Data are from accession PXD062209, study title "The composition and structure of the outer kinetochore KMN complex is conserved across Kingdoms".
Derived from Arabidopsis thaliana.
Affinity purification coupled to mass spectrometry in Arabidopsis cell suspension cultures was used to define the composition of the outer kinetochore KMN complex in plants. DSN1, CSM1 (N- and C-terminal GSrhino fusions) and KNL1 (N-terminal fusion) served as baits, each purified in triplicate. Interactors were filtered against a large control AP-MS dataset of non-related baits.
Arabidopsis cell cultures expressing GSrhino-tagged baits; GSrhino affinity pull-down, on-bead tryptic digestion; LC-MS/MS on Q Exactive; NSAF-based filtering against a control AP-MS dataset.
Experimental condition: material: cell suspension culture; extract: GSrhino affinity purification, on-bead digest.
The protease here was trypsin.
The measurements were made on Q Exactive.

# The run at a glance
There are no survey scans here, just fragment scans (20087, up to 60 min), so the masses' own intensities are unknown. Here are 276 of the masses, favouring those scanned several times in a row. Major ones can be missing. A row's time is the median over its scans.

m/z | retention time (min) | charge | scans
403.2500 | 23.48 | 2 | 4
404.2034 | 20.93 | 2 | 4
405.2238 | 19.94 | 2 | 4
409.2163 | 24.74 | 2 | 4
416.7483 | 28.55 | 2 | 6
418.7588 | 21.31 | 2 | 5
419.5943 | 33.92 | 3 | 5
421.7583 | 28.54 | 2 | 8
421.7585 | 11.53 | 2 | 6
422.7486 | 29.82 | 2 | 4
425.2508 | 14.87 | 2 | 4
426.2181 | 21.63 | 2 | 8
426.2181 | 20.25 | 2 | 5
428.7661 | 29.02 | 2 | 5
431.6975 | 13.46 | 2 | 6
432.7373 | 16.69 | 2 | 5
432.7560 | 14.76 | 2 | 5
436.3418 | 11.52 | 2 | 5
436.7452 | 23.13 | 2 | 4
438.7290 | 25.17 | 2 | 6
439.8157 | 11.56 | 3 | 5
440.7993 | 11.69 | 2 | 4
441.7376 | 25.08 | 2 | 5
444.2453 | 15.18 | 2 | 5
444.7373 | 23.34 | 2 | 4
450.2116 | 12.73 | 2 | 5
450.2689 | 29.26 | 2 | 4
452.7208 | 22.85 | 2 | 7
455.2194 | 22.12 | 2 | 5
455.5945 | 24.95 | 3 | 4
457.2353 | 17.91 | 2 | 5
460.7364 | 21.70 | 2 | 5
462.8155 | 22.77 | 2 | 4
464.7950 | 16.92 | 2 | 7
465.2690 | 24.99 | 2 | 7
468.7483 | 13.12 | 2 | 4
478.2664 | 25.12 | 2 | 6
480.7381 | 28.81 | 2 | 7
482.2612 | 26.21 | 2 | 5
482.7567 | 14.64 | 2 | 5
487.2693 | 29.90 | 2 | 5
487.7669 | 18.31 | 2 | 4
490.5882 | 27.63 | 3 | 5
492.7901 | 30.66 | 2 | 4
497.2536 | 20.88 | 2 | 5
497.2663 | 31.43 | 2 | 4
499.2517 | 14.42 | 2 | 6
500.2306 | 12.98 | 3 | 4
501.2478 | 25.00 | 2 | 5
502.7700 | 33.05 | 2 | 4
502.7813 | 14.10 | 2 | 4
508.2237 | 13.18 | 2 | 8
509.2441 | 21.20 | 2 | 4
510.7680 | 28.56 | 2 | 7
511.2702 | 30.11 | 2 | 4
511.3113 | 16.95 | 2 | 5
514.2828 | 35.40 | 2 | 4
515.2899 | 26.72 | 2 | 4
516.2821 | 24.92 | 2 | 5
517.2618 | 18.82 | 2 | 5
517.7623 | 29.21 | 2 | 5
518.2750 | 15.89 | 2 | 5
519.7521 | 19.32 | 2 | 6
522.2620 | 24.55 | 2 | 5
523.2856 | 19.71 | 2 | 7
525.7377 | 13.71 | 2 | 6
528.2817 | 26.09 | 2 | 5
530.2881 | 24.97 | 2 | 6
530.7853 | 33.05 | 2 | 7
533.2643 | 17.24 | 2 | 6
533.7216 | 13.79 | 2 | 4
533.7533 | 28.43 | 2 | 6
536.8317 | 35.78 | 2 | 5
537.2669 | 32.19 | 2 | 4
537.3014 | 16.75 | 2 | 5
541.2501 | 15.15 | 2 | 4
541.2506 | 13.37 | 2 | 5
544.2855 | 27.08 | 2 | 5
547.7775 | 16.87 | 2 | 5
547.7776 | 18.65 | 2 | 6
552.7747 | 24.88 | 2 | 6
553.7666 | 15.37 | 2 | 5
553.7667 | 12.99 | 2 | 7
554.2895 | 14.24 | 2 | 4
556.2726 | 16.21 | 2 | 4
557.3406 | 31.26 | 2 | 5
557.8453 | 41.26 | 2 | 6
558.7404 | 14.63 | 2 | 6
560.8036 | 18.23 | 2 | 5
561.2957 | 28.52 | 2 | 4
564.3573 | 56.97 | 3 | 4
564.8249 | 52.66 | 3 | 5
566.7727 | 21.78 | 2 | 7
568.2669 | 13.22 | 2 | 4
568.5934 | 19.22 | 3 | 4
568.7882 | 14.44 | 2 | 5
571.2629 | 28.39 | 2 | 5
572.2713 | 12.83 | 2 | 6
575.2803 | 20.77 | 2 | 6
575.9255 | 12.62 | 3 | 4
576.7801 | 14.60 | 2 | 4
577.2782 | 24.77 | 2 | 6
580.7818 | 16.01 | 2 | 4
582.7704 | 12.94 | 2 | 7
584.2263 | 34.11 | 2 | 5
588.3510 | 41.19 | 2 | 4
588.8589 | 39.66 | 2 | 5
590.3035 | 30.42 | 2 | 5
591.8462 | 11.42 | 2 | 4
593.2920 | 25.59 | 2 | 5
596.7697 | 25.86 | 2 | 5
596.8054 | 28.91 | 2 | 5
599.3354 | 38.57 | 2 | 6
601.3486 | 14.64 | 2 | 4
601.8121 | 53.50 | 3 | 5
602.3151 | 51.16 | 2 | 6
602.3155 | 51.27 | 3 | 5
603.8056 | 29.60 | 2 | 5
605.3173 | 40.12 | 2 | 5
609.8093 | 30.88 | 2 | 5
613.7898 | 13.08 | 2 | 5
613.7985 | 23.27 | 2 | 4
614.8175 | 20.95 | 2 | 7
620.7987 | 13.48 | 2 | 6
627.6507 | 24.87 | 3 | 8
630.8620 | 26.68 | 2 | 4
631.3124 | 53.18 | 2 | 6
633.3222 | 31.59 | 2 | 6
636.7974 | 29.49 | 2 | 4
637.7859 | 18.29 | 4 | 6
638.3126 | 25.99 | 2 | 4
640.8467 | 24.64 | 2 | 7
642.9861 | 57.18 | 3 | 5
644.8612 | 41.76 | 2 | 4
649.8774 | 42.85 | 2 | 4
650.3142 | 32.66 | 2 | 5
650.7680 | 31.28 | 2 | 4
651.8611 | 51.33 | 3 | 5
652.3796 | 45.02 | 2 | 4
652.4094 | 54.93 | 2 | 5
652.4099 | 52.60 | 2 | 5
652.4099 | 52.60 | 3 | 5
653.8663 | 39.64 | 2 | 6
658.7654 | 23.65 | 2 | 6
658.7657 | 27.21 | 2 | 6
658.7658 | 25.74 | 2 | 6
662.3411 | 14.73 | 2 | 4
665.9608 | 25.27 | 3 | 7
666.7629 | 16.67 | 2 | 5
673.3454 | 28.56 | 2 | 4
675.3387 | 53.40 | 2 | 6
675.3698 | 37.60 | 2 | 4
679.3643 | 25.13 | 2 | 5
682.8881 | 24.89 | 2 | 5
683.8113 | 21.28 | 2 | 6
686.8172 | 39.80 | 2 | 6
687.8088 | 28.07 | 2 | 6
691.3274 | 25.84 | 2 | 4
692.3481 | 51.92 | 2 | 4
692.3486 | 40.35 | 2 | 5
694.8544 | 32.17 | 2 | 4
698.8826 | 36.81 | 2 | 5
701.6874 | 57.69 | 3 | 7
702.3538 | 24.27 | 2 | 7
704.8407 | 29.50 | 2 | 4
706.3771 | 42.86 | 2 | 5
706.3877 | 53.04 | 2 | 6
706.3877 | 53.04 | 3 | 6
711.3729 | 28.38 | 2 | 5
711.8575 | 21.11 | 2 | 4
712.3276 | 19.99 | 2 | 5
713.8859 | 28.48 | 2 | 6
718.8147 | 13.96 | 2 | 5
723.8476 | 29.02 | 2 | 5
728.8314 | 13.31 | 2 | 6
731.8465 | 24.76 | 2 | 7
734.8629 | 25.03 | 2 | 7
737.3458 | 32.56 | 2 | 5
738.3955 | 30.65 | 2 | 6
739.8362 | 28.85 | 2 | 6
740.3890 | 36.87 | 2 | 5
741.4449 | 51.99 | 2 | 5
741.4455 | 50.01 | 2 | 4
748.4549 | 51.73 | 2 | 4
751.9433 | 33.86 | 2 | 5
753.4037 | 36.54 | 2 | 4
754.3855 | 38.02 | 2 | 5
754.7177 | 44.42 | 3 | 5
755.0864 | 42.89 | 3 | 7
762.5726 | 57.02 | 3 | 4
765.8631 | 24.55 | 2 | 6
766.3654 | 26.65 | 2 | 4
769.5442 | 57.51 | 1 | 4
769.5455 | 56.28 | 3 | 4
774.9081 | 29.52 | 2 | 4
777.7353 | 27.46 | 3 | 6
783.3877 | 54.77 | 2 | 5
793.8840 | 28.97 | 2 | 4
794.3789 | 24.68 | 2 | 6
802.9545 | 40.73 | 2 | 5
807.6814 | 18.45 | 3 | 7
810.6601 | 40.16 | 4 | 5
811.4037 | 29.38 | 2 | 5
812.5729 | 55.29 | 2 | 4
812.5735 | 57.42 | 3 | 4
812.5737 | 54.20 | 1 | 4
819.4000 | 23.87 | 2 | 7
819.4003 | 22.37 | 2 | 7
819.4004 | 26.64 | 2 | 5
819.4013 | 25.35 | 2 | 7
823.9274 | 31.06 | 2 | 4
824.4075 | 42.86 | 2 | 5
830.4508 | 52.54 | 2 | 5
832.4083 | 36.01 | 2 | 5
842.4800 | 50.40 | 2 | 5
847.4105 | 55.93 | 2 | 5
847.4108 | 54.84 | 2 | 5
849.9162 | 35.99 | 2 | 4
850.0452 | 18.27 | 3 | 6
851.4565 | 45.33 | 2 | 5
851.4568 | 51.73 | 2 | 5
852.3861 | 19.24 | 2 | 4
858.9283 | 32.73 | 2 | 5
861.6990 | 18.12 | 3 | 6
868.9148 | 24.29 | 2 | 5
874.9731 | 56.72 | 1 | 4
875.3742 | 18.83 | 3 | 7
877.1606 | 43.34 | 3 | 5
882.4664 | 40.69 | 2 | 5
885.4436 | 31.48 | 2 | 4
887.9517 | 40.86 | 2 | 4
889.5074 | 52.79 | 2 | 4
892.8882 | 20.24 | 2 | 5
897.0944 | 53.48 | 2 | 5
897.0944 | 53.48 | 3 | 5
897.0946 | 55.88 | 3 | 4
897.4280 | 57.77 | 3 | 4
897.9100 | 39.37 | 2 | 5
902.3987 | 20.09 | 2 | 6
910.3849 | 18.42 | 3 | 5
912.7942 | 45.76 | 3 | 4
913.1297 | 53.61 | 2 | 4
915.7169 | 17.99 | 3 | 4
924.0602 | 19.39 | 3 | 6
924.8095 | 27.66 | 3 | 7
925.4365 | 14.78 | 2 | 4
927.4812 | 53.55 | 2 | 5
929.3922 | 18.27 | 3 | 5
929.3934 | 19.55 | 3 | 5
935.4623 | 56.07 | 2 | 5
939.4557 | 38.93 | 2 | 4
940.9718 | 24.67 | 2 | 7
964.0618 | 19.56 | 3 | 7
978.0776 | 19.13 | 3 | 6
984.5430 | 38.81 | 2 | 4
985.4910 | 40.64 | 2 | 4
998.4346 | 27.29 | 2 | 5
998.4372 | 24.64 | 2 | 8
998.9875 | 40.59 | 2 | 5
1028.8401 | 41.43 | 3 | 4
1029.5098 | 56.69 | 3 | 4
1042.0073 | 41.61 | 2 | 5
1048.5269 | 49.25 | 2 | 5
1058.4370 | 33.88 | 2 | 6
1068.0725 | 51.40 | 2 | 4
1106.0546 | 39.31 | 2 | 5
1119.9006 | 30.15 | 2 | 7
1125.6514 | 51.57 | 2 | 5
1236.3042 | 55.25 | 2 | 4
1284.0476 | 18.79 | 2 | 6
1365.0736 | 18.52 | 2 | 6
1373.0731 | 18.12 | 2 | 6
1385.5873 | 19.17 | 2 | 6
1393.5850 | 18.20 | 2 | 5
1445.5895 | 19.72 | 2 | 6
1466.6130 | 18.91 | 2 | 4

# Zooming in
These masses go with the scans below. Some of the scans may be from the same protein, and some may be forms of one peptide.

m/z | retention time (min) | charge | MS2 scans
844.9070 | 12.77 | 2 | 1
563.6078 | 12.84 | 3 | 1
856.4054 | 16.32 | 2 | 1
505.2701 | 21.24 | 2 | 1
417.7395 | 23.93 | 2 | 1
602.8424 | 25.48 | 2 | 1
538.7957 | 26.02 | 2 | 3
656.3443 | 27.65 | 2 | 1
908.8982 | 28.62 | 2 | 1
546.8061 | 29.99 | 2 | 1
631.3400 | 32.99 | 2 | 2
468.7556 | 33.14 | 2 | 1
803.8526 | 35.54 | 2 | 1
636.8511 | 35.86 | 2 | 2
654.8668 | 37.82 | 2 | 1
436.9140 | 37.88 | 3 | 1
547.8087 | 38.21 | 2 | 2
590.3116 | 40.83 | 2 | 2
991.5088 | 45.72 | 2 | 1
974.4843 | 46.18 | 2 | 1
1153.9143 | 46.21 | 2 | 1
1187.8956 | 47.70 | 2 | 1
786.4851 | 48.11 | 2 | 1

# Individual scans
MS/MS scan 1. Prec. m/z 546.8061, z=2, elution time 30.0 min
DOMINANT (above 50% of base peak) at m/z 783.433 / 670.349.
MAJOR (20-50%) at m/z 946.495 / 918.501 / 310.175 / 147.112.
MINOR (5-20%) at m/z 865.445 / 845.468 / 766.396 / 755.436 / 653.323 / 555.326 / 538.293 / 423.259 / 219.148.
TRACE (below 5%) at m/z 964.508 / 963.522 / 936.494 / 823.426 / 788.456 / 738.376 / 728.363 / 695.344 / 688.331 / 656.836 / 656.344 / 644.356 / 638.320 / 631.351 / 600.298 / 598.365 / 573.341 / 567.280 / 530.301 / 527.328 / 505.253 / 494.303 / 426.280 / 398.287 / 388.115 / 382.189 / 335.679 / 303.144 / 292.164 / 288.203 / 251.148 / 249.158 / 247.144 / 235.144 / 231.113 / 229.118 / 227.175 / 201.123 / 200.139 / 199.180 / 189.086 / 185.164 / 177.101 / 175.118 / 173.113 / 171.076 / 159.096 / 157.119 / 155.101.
Peak assignments: 147.11 [y1], 310.18 [y2], 423.26 [y3], 538.29 [y4], 766.40 [y6], 823.43 [y7], 936.49 [y8], 426.28 [b4], 555.33 [b5], 670.35 [b6], 335.68 [b6++], 783.43 [b7], 946.50 [b8], 292.16 [y2-H2O], 918.50 [y8-H2O], 653.32 [b6-NH3], 398.29 [a4], 527.33 [a5], 755.44 [a7], 201.12 [int. VE-CO], 229.12 [int. VE]
Top hit: RIGVEDLYK, confident, 99%
Source protein: rRNA-processing protein FYV7 (At4g03180, A0A178V3M5)

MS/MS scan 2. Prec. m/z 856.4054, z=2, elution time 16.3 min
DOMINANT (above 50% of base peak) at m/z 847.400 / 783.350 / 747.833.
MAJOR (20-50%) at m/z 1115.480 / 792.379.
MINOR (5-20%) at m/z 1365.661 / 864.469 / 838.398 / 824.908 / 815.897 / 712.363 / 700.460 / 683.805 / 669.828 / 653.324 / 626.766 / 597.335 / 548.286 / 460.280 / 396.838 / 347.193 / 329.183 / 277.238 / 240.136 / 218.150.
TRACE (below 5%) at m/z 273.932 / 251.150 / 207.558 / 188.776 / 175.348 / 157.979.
Peak assignments: 218.15 [y2], 347.19 [y3], 460.28 [y4], 597.34 [y5], 712.36 [y6], 548.29 [b6], 1115.48 [b11], 626.77 [b12++], 747.83 [b14++], 783.35 [b15++], 329.18 [y3-H2O], 847.40 [parent-H2O++], 251.15 [int. HL]
Top hit: KGGTGFAEHDDHLEAK, probable, 90%
Source protein: E3 ubiquitin-protein ligase CSU1 (CSU1, Q9SY88)

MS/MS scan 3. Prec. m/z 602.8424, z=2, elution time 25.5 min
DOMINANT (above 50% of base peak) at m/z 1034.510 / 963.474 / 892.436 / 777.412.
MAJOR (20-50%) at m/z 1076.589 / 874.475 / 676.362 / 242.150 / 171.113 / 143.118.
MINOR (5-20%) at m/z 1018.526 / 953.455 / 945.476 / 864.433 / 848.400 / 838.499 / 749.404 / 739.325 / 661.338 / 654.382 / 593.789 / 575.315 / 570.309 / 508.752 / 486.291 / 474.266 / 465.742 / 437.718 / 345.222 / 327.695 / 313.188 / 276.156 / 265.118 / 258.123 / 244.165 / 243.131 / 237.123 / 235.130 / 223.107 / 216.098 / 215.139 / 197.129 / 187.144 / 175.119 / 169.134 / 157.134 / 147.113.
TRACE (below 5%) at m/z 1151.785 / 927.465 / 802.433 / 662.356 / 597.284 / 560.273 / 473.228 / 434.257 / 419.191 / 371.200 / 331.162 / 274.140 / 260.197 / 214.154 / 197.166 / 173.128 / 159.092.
Peak assignments: 147.11 [y1], 260.20 [y2], 434.26 [y4], 749.40 [y7], 864.43 [y8], 1076.59 [y10], 945.48 [b9], 927.47 [b9-H2O]
Top hit: KLVDDTVSSIK, probable, 90%
Source protein: Nucleolar protein (At1g63810, Q0WVM5)
Apparently also in the isolation window: GLAADTTTEGLR (2+), giving 171.11 [b2], 175.12 [y1], 242.15 [b3], 313.19 [b4], 345.22 [y3], 474.27 [y4], 575.32 [y5], 676.36 [y6], 777.41 [y7], 892.44 [y8], 963.47 [y9], 1034.51 [y10]

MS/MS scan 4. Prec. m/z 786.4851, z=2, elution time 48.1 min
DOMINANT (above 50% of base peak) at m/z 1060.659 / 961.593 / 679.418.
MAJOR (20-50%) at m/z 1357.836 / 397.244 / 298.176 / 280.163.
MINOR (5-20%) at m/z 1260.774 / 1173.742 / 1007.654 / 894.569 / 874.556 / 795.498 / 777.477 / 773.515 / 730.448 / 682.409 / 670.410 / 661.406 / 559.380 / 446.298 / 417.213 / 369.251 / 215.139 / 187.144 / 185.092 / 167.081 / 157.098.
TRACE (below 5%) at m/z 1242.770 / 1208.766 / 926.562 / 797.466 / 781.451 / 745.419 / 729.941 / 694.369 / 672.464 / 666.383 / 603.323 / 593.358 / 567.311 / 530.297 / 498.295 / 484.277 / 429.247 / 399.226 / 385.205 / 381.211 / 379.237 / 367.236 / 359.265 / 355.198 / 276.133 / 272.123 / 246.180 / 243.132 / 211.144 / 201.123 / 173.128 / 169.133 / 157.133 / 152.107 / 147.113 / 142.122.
Peak assignments: 147.11 [y1], 246.18 [y2], 359.27 [y3], 446.30 [y4], 559.38 [y5], 672.46 [y6], 773.52 [y7], 874.56 [y8], 961.59 [y9], 1060.66 [y10], 1173.74 [y11], 1260.77 [y12], 1357.84 [y13], 679.42 [y13++], 729.94 [y14++], 215.14 [b2], 399.23 [b4], 1242.77 [y12-H2O], 670.41 [y13-H2O++], 381.21 [b4-H2O], 593.36 [b6-H2O], 781.45 [b8-H2O], 187.14 [a2], 777.48 [parent-H2O++], 157.10 [int. PS-CO], 167.08 [int. PS-H2O], 173.13 [int. SL-CO], 185.09 [int. PS], 201.12 [int. SL], 280.16 [int. PSL-H2O], 298.18 [int. PSL], 397.24 [int. PSLV], 484.28 [int. PSLVS], 730.45 [y14++ isotope]
Top hit: LTPSLVSTTLLSLVK, confident, 99%
Source protein: Pentatricopeptide repeat-containing protein At2g15630, mitochondrial (At2g15630, Q9ZQF1)

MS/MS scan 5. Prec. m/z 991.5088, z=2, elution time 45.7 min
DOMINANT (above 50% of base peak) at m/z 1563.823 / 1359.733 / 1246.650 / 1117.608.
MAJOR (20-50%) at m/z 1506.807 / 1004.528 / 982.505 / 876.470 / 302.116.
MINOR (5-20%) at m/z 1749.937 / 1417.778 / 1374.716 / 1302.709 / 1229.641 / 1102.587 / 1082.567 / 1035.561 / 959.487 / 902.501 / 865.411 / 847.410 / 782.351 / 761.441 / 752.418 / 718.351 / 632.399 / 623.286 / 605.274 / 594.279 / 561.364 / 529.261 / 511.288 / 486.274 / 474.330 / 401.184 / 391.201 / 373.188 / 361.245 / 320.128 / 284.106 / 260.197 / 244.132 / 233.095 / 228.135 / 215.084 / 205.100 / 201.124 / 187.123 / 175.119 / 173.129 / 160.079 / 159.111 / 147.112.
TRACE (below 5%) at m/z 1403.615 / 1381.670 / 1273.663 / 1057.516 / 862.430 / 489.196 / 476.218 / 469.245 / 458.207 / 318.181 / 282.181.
Peak assignments: 147.11 [y1], 260.20 [y2], 361.25 [y3], 474.33 [y4], 561.36 [y5], 632.40 [y6], 761.44 [y7], 876.47 [y8], 1004.53 [y9], 1117.61 [y10], 1246.65 [y11], 1359.73 [y12], 1506.81 [y13], 1563.82 [y14], 1749.94 [y16], 233.10 [b2], 320.13 [b3], 476.22 [b5], 623.29 [b6], 865.41 [b8], 1229.64 [y11-NH3], 215.08 [b2-H2O], 302.12 [b3-H2O], 401.18 [b4-H2O], 458.21 [b5-H2O], 605.27 [b6-H2O], 718.35 [b7-H2O], 847.41 [b8-H2O], 205.10 [a2], 982.51 [parent-H2O++], 173.13 [int. SL-CO], 201.12 [int. SL], 244.13 [int. SVG], 318.18 [int. GFL], 391.20 [int. SVGF]
Top hit: MTSVGFLELQDEASLTLK, confident, 99%
Source protein: Nucleolar protein (At1g63810, Q0WVM5)

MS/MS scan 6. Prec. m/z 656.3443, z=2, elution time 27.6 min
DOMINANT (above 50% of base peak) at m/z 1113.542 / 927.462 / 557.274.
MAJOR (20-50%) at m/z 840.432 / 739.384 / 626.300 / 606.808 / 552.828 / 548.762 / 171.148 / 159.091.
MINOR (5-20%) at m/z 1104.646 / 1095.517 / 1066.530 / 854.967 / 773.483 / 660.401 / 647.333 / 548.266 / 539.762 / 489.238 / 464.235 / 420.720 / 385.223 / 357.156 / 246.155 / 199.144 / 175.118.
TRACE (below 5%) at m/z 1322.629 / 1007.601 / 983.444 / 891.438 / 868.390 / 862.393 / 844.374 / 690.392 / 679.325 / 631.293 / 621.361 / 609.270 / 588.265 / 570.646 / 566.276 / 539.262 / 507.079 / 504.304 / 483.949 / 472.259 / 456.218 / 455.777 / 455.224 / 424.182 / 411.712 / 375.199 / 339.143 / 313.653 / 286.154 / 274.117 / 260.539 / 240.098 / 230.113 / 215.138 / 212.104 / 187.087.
Peak assignments: 175.12 [y1], 246.16 [y2], 375.20 [y3], 489.24 [y4], 626.30 [y5], 313.65 [y5++], 739.38 [y6], 840.43 [y7], 420.72 [y7++], 927.46 [y8], 464.24 [y8++], 1113.54 [y9], 557.27 [y9++], 606.81 [y10++], 199.14 [b2], 385.22 [b3], 472.26 [b4], 1066.53 [b9], 609.27 [y5-NH3], 411.71 [y7-H2O++], 548.27 [y9-H2O++], 548.76 [y9-NH3++], 171.15 [a2], 647.33 [parent-H2O++], 215.14 [int. TL], 274.12 [int. WS], 286.15 [int. VW], 159.09 [imm. W]
Top hit: VVWSTLHNEAR, confident, 99%
Source protein: Nucleolar protein (At1g63810, Q0WVM5)

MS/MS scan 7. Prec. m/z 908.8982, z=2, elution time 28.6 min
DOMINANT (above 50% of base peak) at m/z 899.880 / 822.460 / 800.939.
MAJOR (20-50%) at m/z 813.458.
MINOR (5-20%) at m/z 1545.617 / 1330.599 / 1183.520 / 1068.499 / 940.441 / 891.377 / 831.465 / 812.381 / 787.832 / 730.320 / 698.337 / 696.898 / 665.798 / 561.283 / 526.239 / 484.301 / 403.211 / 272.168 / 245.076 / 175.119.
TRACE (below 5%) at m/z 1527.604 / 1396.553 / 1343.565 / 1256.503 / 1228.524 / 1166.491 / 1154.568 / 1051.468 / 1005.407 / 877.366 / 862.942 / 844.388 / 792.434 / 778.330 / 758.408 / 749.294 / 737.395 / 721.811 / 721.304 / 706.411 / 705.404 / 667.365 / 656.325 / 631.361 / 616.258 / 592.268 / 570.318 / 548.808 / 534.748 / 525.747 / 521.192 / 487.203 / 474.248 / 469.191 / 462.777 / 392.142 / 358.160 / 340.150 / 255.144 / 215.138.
Peak assignments: 175.12 [y1], 272.17 [y2], 403.21 [y3], 474.25 [y4], 561.28 [y5], 698.34 [y6], 812.38 [y7], 940.44 [y8], 1068.50 [y9], 534.75 [y9++], 1183.52 [y10], 592.27 [y10++], 1330.60 [y11], 665.80 [y11++], 730.32 [y12++], 787.83 [y13++], 844.39 [y14++], 358.16 [b3], 487.20 [b4], 749.29 [b6], 877.37 [b7], 1005.41 [b8], 1256.50 [b10], 1343.57 [b11], 1545.62 [b13], 255.14 [y2-NH3], 1051.47 [y9-NH3], 525.75 [y9-H2O++], 526.24 [y9-NH3++], 1166.49 [y10-NH3], 721.30 [y12-H2O++], 721.81 [y12-NH3++], 340.15 [b3-H2O], 469.19 [b4-H2O], 616.26 [b5-H2O], 1396.55 [b12-H2O], 1527.60 [b13-H2O], 215.14 [a2], 1228.52 [a10], 899.88 [parent-H2O++], 245.08 [int. DE], 392.14 [int. DEF]
Top hit: ELDEFDQQNHSAMPR, confident, 99%
Source protein: E3 ubiquitin-protein ligase CSU1 (CSU1, Q9SY88)

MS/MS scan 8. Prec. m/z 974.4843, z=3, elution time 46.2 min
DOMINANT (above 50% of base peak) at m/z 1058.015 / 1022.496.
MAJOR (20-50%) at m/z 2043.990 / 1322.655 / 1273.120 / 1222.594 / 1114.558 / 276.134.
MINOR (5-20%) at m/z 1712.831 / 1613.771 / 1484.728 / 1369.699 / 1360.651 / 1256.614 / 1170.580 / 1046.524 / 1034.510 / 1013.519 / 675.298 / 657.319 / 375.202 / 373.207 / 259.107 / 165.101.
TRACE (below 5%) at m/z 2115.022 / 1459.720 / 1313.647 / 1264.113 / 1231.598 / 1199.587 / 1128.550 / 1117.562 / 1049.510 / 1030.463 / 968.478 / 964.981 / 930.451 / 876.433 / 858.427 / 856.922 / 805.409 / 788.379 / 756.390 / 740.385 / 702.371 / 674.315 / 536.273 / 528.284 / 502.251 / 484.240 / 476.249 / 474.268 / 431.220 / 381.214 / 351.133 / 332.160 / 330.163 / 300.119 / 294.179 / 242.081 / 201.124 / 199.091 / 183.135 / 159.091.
Peak assignments: 294.18 [y2], 381.21 [y3], 528.28 [y4], 657.32 [y5], 756.39 [y6], 1013.52 [y8], 1128.55 [y9], 1199.59 [y10], 1256.61 [y11], 1369.70 [y12], 1484.73 [y13], 1613.77 [y14], 1712.83 [y15], 856.92 [y15++], 930.45 [y16++], 2043.99 [y18], 1022.50 [y18++], 2115.02 [y19], 1058.02 [y19++], 1114.56 [y20++], 1222.59 [y22++], 1273.12 [y23++], 1322.66 [y24++], 276.13 [b2], 375.20 [b3], 476.25 [b4], 805.41 [b7], 876.43 [b8], 1049.51 [y19-NH3++], 1170.58 [y21-NH3++], 1264.11 [y23-H2O++], 259.11 [b2-NH3], 674.32 [b6-H2O], 675.30 [b6-NH3], 788.38 [b7-NH3], 858.43 [b8-H2O], 201.12 [int. VT], 330.16 [int. SEL], 332.16 [int. PSF]
Top hit: FQVTSELAPSFVEDIGADKEVEFSFK with an M+2 precursor, confident, 99%
Source protein: Nucleolar protein (At1g63810, Q0WVM5)

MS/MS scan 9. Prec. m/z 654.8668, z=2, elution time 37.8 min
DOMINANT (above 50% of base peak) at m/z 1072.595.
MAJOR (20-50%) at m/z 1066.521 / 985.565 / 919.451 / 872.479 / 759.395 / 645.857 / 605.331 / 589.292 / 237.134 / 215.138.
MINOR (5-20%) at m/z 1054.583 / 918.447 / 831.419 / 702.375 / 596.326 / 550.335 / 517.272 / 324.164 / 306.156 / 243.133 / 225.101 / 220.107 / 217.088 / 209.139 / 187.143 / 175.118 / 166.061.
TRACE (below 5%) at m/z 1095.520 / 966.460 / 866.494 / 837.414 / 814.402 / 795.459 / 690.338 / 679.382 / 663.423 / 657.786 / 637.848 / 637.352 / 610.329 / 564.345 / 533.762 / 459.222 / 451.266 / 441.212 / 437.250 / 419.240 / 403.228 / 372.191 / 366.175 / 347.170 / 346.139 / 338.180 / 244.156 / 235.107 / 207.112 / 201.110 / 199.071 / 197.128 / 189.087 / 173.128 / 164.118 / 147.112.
Peak assignments: 175.12 [y1], 347.17 [y3], 517.27 [y5], 759.40 [y7], 872.48 [y8], 985.57 [y9], 1072.60 [y10], 605.33 [y11++], 237.13 [b2], 324.16 [b3], 437.25 [b4], 550.34 [b5], 663.42 [b6], 1054.58 [y10-H2O], 596.33 [y11-H2O++], 306.16 [b3-H2O], 419.24 [b4-H2O], 209.14 [a2], 645.86 [parent-H2O++], 338.18 [int. HSL], 451.27 [int. HSLL]
Top hit: VHSLLLEGLGDR, confident, 99%
Source protein: Nucleolar protein (At1g63810, Q0WVM5)
Apparently also in the isolation window: ELFSEIGEVER (2+), giving 243.13 [b2], 403.23 [y3], 589.29 [y5], 702.38 [y6], 831.42 [y7], 918.45 [y8]

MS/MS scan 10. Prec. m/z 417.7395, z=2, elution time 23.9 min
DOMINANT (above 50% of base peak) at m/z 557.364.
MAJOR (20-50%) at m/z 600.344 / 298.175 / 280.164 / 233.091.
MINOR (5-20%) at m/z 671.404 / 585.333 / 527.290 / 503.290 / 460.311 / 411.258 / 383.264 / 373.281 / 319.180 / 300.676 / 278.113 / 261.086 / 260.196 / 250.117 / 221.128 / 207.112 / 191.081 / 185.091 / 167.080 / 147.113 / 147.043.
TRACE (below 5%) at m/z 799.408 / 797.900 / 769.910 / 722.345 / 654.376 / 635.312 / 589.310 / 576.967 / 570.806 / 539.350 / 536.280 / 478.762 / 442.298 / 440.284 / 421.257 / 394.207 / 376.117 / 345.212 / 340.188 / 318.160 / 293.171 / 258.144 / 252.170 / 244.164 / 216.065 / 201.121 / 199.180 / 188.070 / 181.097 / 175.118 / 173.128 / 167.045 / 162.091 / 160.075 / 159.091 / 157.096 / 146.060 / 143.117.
Peak assignments: 147.11 [y1], 260.20 [y2], 373.28 [y3], 460.31 [y4], 557.36 [y5], 671.40 [y6], 278.11 [b2], 442.30 [y4-H2O], 539.35 [y5-H2O], 654.38 [y6-NH3], 261.09 [b2-NH3], 250.12 [a2], 280.16 [int. PSL-H2O], 298.18 [int. PSL], 411.26 [int. PSLI]
Top hit: YNPSLIK, confident, 99%
Source protein: rRNA-processing protein FYV7 (At4g03180, A0A178V3M5)

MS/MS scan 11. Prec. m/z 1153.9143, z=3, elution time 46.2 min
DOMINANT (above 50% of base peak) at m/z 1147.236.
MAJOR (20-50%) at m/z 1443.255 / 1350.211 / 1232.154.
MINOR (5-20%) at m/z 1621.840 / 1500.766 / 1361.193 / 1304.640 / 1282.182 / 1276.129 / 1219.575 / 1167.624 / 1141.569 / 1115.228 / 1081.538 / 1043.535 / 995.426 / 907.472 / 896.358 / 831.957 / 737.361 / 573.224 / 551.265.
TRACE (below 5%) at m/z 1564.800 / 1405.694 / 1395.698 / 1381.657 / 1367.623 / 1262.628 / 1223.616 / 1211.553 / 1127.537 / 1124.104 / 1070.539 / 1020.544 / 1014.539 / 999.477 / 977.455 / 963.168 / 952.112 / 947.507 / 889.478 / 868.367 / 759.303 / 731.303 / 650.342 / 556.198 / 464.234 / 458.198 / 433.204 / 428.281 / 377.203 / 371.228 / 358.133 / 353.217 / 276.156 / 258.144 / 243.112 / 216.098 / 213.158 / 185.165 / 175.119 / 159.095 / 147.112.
Peak assignments: 147.11 [y1], 276.16 [y2], 377.20 [y3], 464.23 [y4], 551.27 [y5], 650.34 [y6], 737.36 [y7], 907.47 [y9], 1020.54 [y10], 1167.62 [y11], 831.96 [y15++], 889.48 [y16++], 1124.10 [y21++], 1232.15 [y23++], 1350.21 [y25++], 1443.26 [y26++], 1500.77 [y27++], 1564.80 [y28++], 1043.54 [y28+++], 1621.84 [y29++], 1115.23 [y30+++], 216.10 [b2], 458.20 [b4], 573.22 [b5], 759.30 [b6], 896.36 [b7], 995.43 [b8], 1219.58 [b21++], 1276.13 [b22++], 1304.64 [b23++], 1361.19 [b24++], 258.14 [y2-H2O], 556.20 [b5-NH3], 1395.70 [b25-H2O++], 868.37 [a7], 1147.24 [parent-H2O+++], 185.17 [int. VL-CO], 213.16 [int. VL], 358.13 [int. NQD], 371.23 [int. IGIS]
Top hit: NTNQDWHVESGLSVLDREPLFIGISVSSTEK with an M+2 precursor, confident, 99%
Source protein: Nucleolar protein (At1g63810, Q0WVM5)

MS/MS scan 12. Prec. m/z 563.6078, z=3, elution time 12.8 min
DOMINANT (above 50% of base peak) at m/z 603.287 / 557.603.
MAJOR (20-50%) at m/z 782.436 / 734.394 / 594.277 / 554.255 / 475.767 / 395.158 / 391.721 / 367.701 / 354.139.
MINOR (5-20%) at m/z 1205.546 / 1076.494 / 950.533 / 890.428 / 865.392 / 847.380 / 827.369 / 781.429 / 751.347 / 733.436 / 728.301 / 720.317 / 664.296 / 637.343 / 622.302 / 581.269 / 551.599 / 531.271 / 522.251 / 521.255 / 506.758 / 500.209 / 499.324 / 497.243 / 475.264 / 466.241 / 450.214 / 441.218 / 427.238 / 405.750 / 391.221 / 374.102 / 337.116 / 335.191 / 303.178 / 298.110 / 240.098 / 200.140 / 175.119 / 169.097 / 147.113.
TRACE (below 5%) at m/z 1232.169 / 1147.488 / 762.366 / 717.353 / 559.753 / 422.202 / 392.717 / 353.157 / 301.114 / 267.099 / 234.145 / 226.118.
Peak assignments: 147.11 [y1], 234.15 [y2], 335.19 [y3], 521.26 [y5], 622.30 [y6], 751.35 [y7], 865.39 [y8], 497.24 [y9++], 1205.55 [y11], 603.29 [y11++], 847.38 [y8-H2O], 594.28 [y11-H2O++], 240.10 [b2-NH3], 353.16 [b3-H2O], 354.14 [b3-NH3], 466.24 [b4-H2O], 557.60 [parent-H2O+++]
Top hit: QQNIPDKNETGETSK, confident, 99%
Source protein: rRNA-processing protein FYV7 (At4g03180, A0A178V3M5)

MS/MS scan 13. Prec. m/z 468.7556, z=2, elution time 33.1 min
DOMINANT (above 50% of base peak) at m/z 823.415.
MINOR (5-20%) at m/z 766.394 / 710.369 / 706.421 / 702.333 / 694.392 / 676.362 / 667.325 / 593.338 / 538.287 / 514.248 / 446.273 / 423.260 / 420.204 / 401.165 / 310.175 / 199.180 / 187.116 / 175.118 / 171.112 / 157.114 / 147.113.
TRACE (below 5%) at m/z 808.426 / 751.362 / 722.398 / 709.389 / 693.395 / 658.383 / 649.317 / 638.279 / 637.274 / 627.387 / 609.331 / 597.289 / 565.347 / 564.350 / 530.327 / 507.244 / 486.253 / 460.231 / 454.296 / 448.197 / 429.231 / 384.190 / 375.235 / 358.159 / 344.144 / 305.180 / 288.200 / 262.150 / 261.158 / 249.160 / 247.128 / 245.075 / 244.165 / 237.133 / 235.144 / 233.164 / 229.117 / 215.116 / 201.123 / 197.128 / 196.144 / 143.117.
Against scan 1, the neutral mass is about 156.10 Da lighter. Recurring here: scan 1's y1, y2, y3, y4, y6 and y7. Moved by the same mass: scan 1's b6 to 514.25 (b5 here).
Peak assignments: 147.11 [y1], 310.18 [y2], 423.26 [y3], 538.29 [y4], 667.33 [y5], 766.39 [y6], 823.42 [y7], 171.11 [b2], 514.25 [b5], 649.32 [y5-H2O], 143.12 [a2], 486.25 [a5], 201.12 [int. VE-CO], 229.12 [int. VE], 245.08 [int. ED], 344.14 [int. VED], 358.16 [int. EDL], 401.17 [int. GVED]
Top hit: IGVEDLYK, confident, 99%
Source protein: rRNA-processing protein FYV7 (At4g03180, A0A178V3M5)

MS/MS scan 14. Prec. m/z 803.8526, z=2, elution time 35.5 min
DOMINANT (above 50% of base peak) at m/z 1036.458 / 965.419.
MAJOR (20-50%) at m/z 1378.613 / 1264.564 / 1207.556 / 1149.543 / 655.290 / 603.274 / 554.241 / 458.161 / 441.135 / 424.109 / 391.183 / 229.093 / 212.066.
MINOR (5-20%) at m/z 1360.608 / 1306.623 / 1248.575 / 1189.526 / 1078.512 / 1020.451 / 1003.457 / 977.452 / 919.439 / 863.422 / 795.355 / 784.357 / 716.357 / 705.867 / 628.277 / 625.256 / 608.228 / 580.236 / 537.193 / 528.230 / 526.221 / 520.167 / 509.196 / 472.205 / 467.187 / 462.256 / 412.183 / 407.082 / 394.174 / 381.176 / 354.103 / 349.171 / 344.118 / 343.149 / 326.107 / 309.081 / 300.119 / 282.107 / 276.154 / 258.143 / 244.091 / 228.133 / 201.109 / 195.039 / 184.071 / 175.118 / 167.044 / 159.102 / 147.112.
Peak assignments: 147.11 [y1], 276.15 [y2], 391.18 [y3], 554.24 [y4], 655.29 [y5], 965.42 [y7], 1036.46 [y8], 1149.54 [y9], 1264.56 [y10], 1378.61 [y11], 229.09 [b2], 458.16 [b4], 258.14 [y2-H2O], 784.36 [y6-H2O], 1360.61 [y11-H2O], 212.07 [b2-NH3], 326.11 [b3-NH3], 441.14 [b4-NH3], 625.26 [b6-NH3], 344.12 [int. NND], 394.17 [int. YFT-H2O], 412.18 [int. YFT]
Top hit: NNNDLAYFTYDEK, confident, 99%
Source protein: E3 ubiquitin-protein ligase CSU1 (CSU1, Q9SY88)
Apparently also in the isolation window: LNEDINEEWISDK (2+), giving 228.13 [b2], 349.17 [y3], 462.26 [y4], 472.21 [b4], 1248.58 [y10]

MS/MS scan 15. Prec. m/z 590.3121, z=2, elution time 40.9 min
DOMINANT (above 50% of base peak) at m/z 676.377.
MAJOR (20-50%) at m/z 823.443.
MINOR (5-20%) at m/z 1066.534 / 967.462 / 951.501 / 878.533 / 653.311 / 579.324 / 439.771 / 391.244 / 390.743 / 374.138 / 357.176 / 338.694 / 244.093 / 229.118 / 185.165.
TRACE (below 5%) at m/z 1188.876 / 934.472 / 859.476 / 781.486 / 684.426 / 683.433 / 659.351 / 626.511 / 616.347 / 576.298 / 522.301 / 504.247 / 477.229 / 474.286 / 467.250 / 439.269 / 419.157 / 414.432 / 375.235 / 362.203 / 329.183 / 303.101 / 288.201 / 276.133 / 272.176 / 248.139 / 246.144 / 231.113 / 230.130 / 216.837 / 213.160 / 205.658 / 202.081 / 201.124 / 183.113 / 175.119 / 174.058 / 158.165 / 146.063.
Peak assignments: 175.12 [y1], 288.20 [y2], 375.24 [y3], 522.30 [y4], 579.32 [y5], 676.38 [y6], 338.69 [y6++], 823.44 [y7], 951.50 [y8], 1066.53 [y9], 229.12 [b2], 357.18 [b3], 504.25 [b4], 659.35 [y6-NH3], 934.47 [y8-NH3], 467.25 [y8-H2O++], 201.12 [a2], 329.18 [a3], 244.09 [int. DQ], 248.14 [int. QF-CO], 276.13 [int. QF]
Top hit: LDQFPGFSIR, confident, 99%
Source protein: Nucleolar protein (At1g63810, Q0WVM5)

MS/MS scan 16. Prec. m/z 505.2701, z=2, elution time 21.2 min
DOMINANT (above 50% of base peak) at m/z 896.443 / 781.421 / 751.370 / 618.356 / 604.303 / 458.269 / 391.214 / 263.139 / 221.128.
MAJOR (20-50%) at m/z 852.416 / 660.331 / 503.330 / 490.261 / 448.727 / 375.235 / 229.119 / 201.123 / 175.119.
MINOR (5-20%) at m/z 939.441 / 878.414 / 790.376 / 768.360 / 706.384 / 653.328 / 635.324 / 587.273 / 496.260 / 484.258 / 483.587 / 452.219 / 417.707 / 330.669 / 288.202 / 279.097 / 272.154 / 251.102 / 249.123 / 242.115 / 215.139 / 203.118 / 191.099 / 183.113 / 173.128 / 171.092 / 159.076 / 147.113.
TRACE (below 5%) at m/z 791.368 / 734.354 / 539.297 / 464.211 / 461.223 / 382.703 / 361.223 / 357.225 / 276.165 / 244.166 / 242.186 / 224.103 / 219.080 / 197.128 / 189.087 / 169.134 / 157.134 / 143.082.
Peak assignments: 147.11 [y1], 503.33 [y4], 618.36 [y5], 781.42 [y6], 391.21 [y6++], 896.44 [y7], 448.73 [y7++], 229.12 [b2], 382.70 [y6-NH3++], 201.12 [a2], 496.26 [parent-H2O++], 357.23 [int. SLR]
Top hit: LDYDSLRK, confident, 98%
Source protein: Nucleolar protein (At1g63810, Q0WVM5)

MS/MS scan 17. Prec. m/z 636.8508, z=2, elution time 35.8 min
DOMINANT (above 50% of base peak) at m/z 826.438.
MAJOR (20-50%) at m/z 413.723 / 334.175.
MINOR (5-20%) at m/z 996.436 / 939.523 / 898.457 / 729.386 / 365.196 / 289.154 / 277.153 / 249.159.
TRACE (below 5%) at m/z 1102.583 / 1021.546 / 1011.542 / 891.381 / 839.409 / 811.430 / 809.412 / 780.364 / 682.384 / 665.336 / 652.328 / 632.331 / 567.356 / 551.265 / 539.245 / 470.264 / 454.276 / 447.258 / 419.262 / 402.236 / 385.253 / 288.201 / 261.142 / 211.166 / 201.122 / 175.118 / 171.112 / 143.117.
Peak assignments: 175.12 [y1], 288.20 [y2], 632.33 [y5], 729.39 [y6], 365.20 [y6++], 826.44 [y7], 413.72 [y7++], 939.52 [y8], 470.26 [y8++], 1102.58 [y9], 171.11 [b2], 334.18 [b3], 447.26 [b4], 809.41 [y7-NH3], 143.12 [a2], 419.26 [a4], 249.16 [int. LY-CO], 277.15 [int. LY], 539.25 [int. PPQSE], 652.33 [int. PPQSEI]
Top hit: GLYLPPQSEIR, confident, 99%
Source protein: Nucleolar protein (At1g63810, Q0WVM5)

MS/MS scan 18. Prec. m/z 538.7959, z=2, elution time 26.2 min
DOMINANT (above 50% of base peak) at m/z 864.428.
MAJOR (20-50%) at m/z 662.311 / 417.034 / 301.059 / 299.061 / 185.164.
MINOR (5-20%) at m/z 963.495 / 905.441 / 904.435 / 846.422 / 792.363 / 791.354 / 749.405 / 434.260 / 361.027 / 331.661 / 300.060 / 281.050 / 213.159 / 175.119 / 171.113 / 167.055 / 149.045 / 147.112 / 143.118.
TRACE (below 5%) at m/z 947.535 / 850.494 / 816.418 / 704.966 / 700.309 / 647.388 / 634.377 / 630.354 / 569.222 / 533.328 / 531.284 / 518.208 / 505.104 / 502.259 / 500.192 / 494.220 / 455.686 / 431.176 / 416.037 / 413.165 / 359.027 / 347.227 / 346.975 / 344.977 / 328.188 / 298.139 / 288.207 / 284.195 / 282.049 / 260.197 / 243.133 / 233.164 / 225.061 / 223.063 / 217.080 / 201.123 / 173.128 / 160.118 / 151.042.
Against scan 3, the neutral mass is about 128.09 Da lighter. The peaks in common include that scan's y1, y2, y4, y7 and y8.
Peak assignments: 147.11 [y1], 260.20 [y2], 347.23 [y3], 434.26 [y4], 533.33 [y5], 634.38 [y6], 749.41 [y7], 864.43 [y8], 963.50 [y9], 213.16 [b2], 328.19 [b3], 846.42 [y8-H2O], 185.16 [a2], 431.18 [int. VDDT]
Top hit: LVDDTVSSIK, confident, 99%
Source protein: Nucleolar protein (At1g63810, Q0WVM5)

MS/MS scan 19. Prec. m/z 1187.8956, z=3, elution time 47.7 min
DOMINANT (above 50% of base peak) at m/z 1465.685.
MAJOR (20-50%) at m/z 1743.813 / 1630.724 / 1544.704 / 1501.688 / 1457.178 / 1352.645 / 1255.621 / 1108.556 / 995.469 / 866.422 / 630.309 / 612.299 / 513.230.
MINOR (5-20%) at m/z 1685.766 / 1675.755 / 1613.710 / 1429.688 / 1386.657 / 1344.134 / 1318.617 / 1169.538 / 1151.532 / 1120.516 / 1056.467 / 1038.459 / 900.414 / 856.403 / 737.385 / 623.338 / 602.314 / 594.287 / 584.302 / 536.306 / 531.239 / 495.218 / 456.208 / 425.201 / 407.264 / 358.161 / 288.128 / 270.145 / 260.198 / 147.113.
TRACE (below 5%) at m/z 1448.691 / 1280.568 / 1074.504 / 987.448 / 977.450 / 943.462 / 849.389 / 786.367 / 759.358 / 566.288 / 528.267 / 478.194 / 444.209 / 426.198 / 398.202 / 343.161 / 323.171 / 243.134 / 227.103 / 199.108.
Peak assignments: 147.11 [y1], 260.20 [y2], 407.26 [y3], 536.31 [y4], 623.34 [y5], 737.39 [y6], 866.42 [y7], 995.47 [y8], 1108.56 [y9], 1255.62 [y10], 1386.66 [y11], 1501.69 [y12], 1630.72 [y13], 1743.81 [y14], 1352.65 [y23++], 1465.69 [y25++], 531.24 [b6], 630.31 [b7], 856.40 [b9], 849.39 [y7-NH3], 425.20 [y7-NH3++], 977.45 [y8-H2O], 1613.71 [y13-NH3], 1344.13 [y23-NH3++], 1457.18 [y25-NH3++], 270.15 [b3-H2O], 456.21 [b5-H2O], 513.23 [b6-H2O], 612.30 [b7-H2O], 1685.77 [b17-H2O], 602.31 [a7], 199.11 [int. PT], 227.10 [int. PE], 243.13 [int. LE], 343.16 [int. ADGV], 358.16 [int. LED], 478.19 [int. NSEF]
Top hit: SVTADGVPEPTPTYNSSILEDMFLEENSEFLK with an M+2 precursor, confident, 99%
Source protein: Nucleolar protein (At1g63810, Q0WVM5)

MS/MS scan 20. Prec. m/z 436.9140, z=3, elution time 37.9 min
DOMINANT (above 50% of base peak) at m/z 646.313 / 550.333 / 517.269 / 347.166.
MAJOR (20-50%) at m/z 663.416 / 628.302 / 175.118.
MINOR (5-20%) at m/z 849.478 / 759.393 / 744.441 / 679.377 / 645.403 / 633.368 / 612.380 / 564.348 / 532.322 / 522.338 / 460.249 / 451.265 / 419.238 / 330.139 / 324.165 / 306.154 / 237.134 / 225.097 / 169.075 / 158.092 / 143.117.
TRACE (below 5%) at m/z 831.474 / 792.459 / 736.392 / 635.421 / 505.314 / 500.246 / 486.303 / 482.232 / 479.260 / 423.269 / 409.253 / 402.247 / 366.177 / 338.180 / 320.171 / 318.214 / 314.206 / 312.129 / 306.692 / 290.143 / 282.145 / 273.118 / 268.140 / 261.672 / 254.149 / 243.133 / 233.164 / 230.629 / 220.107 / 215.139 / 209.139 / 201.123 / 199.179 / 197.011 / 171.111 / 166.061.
The same neutral mass as scan 9, at another charge and at about the same time. Shared peaks include scan 9's b2, b3, b5, b6, y1, y3, y5 and y7.
Peak assignments: 175.12 [y1], 290.14 [y2], 347.17 [y3], 460.25 [y4], 230.63 [y4++], 517.27 [y5], 646.31 [y6], 759.39 [y7], 237.13 [b2], 324.17 [b3], 550.33 [b5], 663.42 [b6], 792.46 [b7], 849.48 [b8], 158.09 [y1-NH3], 273.12 [y2-NH3], 330.14 [y3-NH3], 500.25 [y5-NH3], 628.30 [y6-H2O], 306.15 [b3-H2O], 419.24 [b4-H2O], 532.32 [b5-H2O], 645.40 [b6-H2O], 831.47 [b8-H2O], 209.14 [a2], 522.34 [a5], 635.42 [a6], 143.12 [int. GL-CO], 171.11 [int. GL], 201.12 [int. SL], 215.14 [int. LE-CO], 225.10 [int. HS], 243.13 [int. LE], 314.21 [int. SLL], 320.17 [int. HSL-H2O], 338.18 [int. HSL], 451.27 [int. HSLL]
Top hit: VHSLLLEGLGDR, confident, 99%
Source protein: Nucleolar protein (At1g63810, Q0WVM5)

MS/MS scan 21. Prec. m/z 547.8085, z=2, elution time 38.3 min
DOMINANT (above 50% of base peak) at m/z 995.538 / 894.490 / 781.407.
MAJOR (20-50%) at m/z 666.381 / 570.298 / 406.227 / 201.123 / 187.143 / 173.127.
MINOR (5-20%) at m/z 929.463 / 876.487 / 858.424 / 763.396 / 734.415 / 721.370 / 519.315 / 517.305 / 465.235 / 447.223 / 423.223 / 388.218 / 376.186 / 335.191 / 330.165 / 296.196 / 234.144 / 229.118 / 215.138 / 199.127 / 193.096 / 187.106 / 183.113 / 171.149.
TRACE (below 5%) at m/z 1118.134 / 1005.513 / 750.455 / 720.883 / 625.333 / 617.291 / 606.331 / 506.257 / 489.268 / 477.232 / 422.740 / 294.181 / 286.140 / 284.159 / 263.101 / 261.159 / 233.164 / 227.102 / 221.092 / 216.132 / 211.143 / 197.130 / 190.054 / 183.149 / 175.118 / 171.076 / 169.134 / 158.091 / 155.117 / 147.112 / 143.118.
Peak assignments: 147.11 [y1], 234.14 [y2], 335.19 [y3], 406.23 [y4], 519.32 [y5], 666.38 [y6], 781.41 [y7], 894.49 [y8], 995.54 [y9], 201.12 [b2], 216.13 [y2-H2O], 388.22 [y4-H2O], 763.40 [y7-H2O], 876.49 [y8-H2O], 489.27 [y9-H2O++], 183.11 [b2-H2O], 296.20 [b3-H2O], 173.13 [a2], 187.14 [int. TL-CO], 197.13 [int. TL-H2O], 215.14 [int. TL], 229.12 [int. LD], 233.16 [int. FI-CO], 261.16 [int. FI], 263.10 [int. DF], 330.17 [int. TLD], 376.19 [int. LDF], 447.22 [int. DFIA], 477.23 [int. TLDF]
Top hit: VTLDFIATSK, confident, 99%
Source protein: Nucleolar protein (At1g63810, Q0WVM5)

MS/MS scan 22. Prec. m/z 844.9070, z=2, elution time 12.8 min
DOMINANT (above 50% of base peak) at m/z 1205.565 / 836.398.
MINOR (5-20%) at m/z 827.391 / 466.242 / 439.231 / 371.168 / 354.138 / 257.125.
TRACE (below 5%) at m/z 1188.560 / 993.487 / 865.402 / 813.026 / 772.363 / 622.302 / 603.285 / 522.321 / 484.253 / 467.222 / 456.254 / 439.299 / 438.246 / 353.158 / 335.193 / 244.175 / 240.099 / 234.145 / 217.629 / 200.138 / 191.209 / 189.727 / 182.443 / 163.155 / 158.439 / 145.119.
Same neutral mass as scan 12, at another charge and at about the same time. Recurring here: scan 12's y2, y3, y6, y11 and y11++.
Peak assignments: 234.15 [y2], 335.19 [y3], 622.30 [y6], 993.49 [y9], 1205.57 [y11], 603.29 [y11++], 257.13 [b2], 371.17 [b3], 484.25 [b4], 772.36 [y14-NH3++], 240.10 [b2-NH3], 353.16 [b3-H2O], 354.14 [b3-NH3], 466.24 [b4-H2O], 467.22 [b4-NH3], 456.25 [a4], 836.40 [parent-NH3++]
Top hit: QQNIPDKNETGETSK, confident, 99%
Source protein: rRNA-processing protein FYV7 (At4g03180, A0A178V3M5)

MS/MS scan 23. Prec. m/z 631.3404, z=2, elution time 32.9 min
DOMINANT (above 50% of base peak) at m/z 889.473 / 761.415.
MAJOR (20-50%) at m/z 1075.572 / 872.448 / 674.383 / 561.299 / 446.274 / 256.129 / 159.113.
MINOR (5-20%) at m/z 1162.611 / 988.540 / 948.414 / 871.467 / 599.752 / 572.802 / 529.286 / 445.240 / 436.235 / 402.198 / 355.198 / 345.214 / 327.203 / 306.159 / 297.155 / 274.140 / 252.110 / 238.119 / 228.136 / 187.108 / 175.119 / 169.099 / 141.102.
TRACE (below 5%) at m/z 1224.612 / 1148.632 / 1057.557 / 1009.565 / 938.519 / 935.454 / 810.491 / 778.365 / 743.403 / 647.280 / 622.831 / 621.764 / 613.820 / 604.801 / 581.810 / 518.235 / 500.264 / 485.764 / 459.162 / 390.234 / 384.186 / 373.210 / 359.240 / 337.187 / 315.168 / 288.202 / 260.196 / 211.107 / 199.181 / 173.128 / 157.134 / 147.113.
Peak assignments: 175.12 [y1], 288.20 [y2], 359.24 [y3], 446.27 [y4], 561.30 [y5], 674.38 [y6], 761.42 [y7], 889.47 [y8], 445.24 [y8++], 988.54 [y9], 1075.57 [y10], 1162.61 [y11], 581.81 [y11++], 187.11 [b2], 274.14 [b3], 373.21 [b4], 743.40 [y7-H2O], 871.47 [y8-H2O], 872.45 [y8-NH3], 436.24 [y8-H2O++], 485.76 [y9-H2O++], 1057.56 [y10-H2O], 529.29 [y10-H2O++], 572.80 [y11-H2O++], 169.10 [b2-H2O], 256.13 [b3-H2O], 355.20 [b4-H2O], 159.11 [a2], 345.21 [a4], 622.83 [parent-NH3++], 228.14 [int. VQ], 297.16 [int. SVQ-H2O], 315.17 [int. SVQ], 402.20 [int. SSVQ]
Top hit: VSSVQSLDSALR, confident, 99%
Source protein: Nucleolar protein (At1g63810, Q0WVM5)

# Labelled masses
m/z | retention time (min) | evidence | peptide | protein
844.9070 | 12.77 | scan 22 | QQNIPDKNETGETSK | rRNA-processing protein FYV7 (A0A178V3M5)
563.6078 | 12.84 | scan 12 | QQNIPDKNETGETSK | rRNA-processing protein FYV7 (A0A178V3M5)
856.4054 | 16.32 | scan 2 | KGGTGFAEHDDHLEAK | CSU1
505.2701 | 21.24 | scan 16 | LDYDSLRK | Nucleolar protein (Q0WVM5)
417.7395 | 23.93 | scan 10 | YNPSLIK | rRNA-processing protein FYV7 (A0A178V3M5)
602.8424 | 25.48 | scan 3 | KLVDDTVSSIK | Nucleolar protein (Q0WVM5)
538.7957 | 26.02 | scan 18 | LVDDTVSSIK | Nucleolar protein (Q0WVM5)
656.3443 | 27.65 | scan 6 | VVWSTLHNEAR | Nucleolar protein (Q0WVM5)
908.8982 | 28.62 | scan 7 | ELDEFDQQNHSAMPR | CSU1
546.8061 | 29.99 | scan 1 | RIGVEDLYK | rRNA-processing protein FYV7 (A0A178V3M5)
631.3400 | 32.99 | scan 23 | VSSVQSLDSALR | Nucleolar protein (Q0WVM5)
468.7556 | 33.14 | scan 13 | IGVEDLYK | rRNA-processing protein FYV7 (A0A178V3M5)
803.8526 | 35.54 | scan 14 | NNNDLAYFTYDEK | CSU1
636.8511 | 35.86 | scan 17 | GLYLPPQSEIR | Nucleolar protein (Q0WVM5)
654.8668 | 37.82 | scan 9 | VHSLLLEGLGDR | Nucleolar protein (Q0WVM5)
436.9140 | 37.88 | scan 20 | VHSLLLEGLGDR | Nucleolar protein (Q0WVM5)
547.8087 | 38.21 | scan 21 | VTLDFIATSK | Nucleolar protein (Q0WVM5)
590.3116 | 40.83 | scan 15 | LDQFPGFSIR | Nucleolar protein (Q0WVM5)
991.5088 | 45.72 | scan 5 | MTSVGFLELQDEASLTLK | Nucleolar protein (Q0WVM5)
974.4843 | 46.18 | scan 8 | FQVTSELAPSFVEDIGADKEVEFSFK with an M+2 precursor | Nucleolar protein (Q0WVM5)
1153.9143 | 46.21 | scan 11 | NTNQDWHVESGLSVLDREPLFIGISVSSTEK with an M+2 precursor | Nucleolar protein (Q0WVM5)
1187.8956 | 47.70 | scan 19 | SVTADGVPEPTPTYNSSILEDMFLEENSEFLK with an M+2 precursor | Nucleolar protein (Q0WVM5)
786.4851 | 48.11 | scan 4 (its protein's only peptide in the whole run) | LTPSLVSTTLLSLVK | At2g15630 (rests on one peptide)

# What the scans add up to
- Scans 1, 10, 12, 13 and 22: 4 peptides of rRNA-processing protein FYV7 (At4g03180, A0A178V3M5). These scans cover residues 49-55, 76-90 and 107-115 of its 185 residues.
- Scans 2, 7 and 14: 3 peptides of E3 ubiquitin-protein ligase CSU1 (CSU1, Q9SY88). These scans cover residues 8-20, 107-121 and 276-291 of its 310 residues.
- Scans 3, 5, 6, 8, 9, 11, 15, 16, 17, 18, 19, 20, 21 and 23: 13 peptides of Nucleolar protein (At1g63810, Q0WVM5). These scans cover residues 23-40, 50-75, 143-153, 165-174, 197-228, 290-299, 304-314, 344-361, 418-429, 439-469 and 589-600 of its 1053 residues.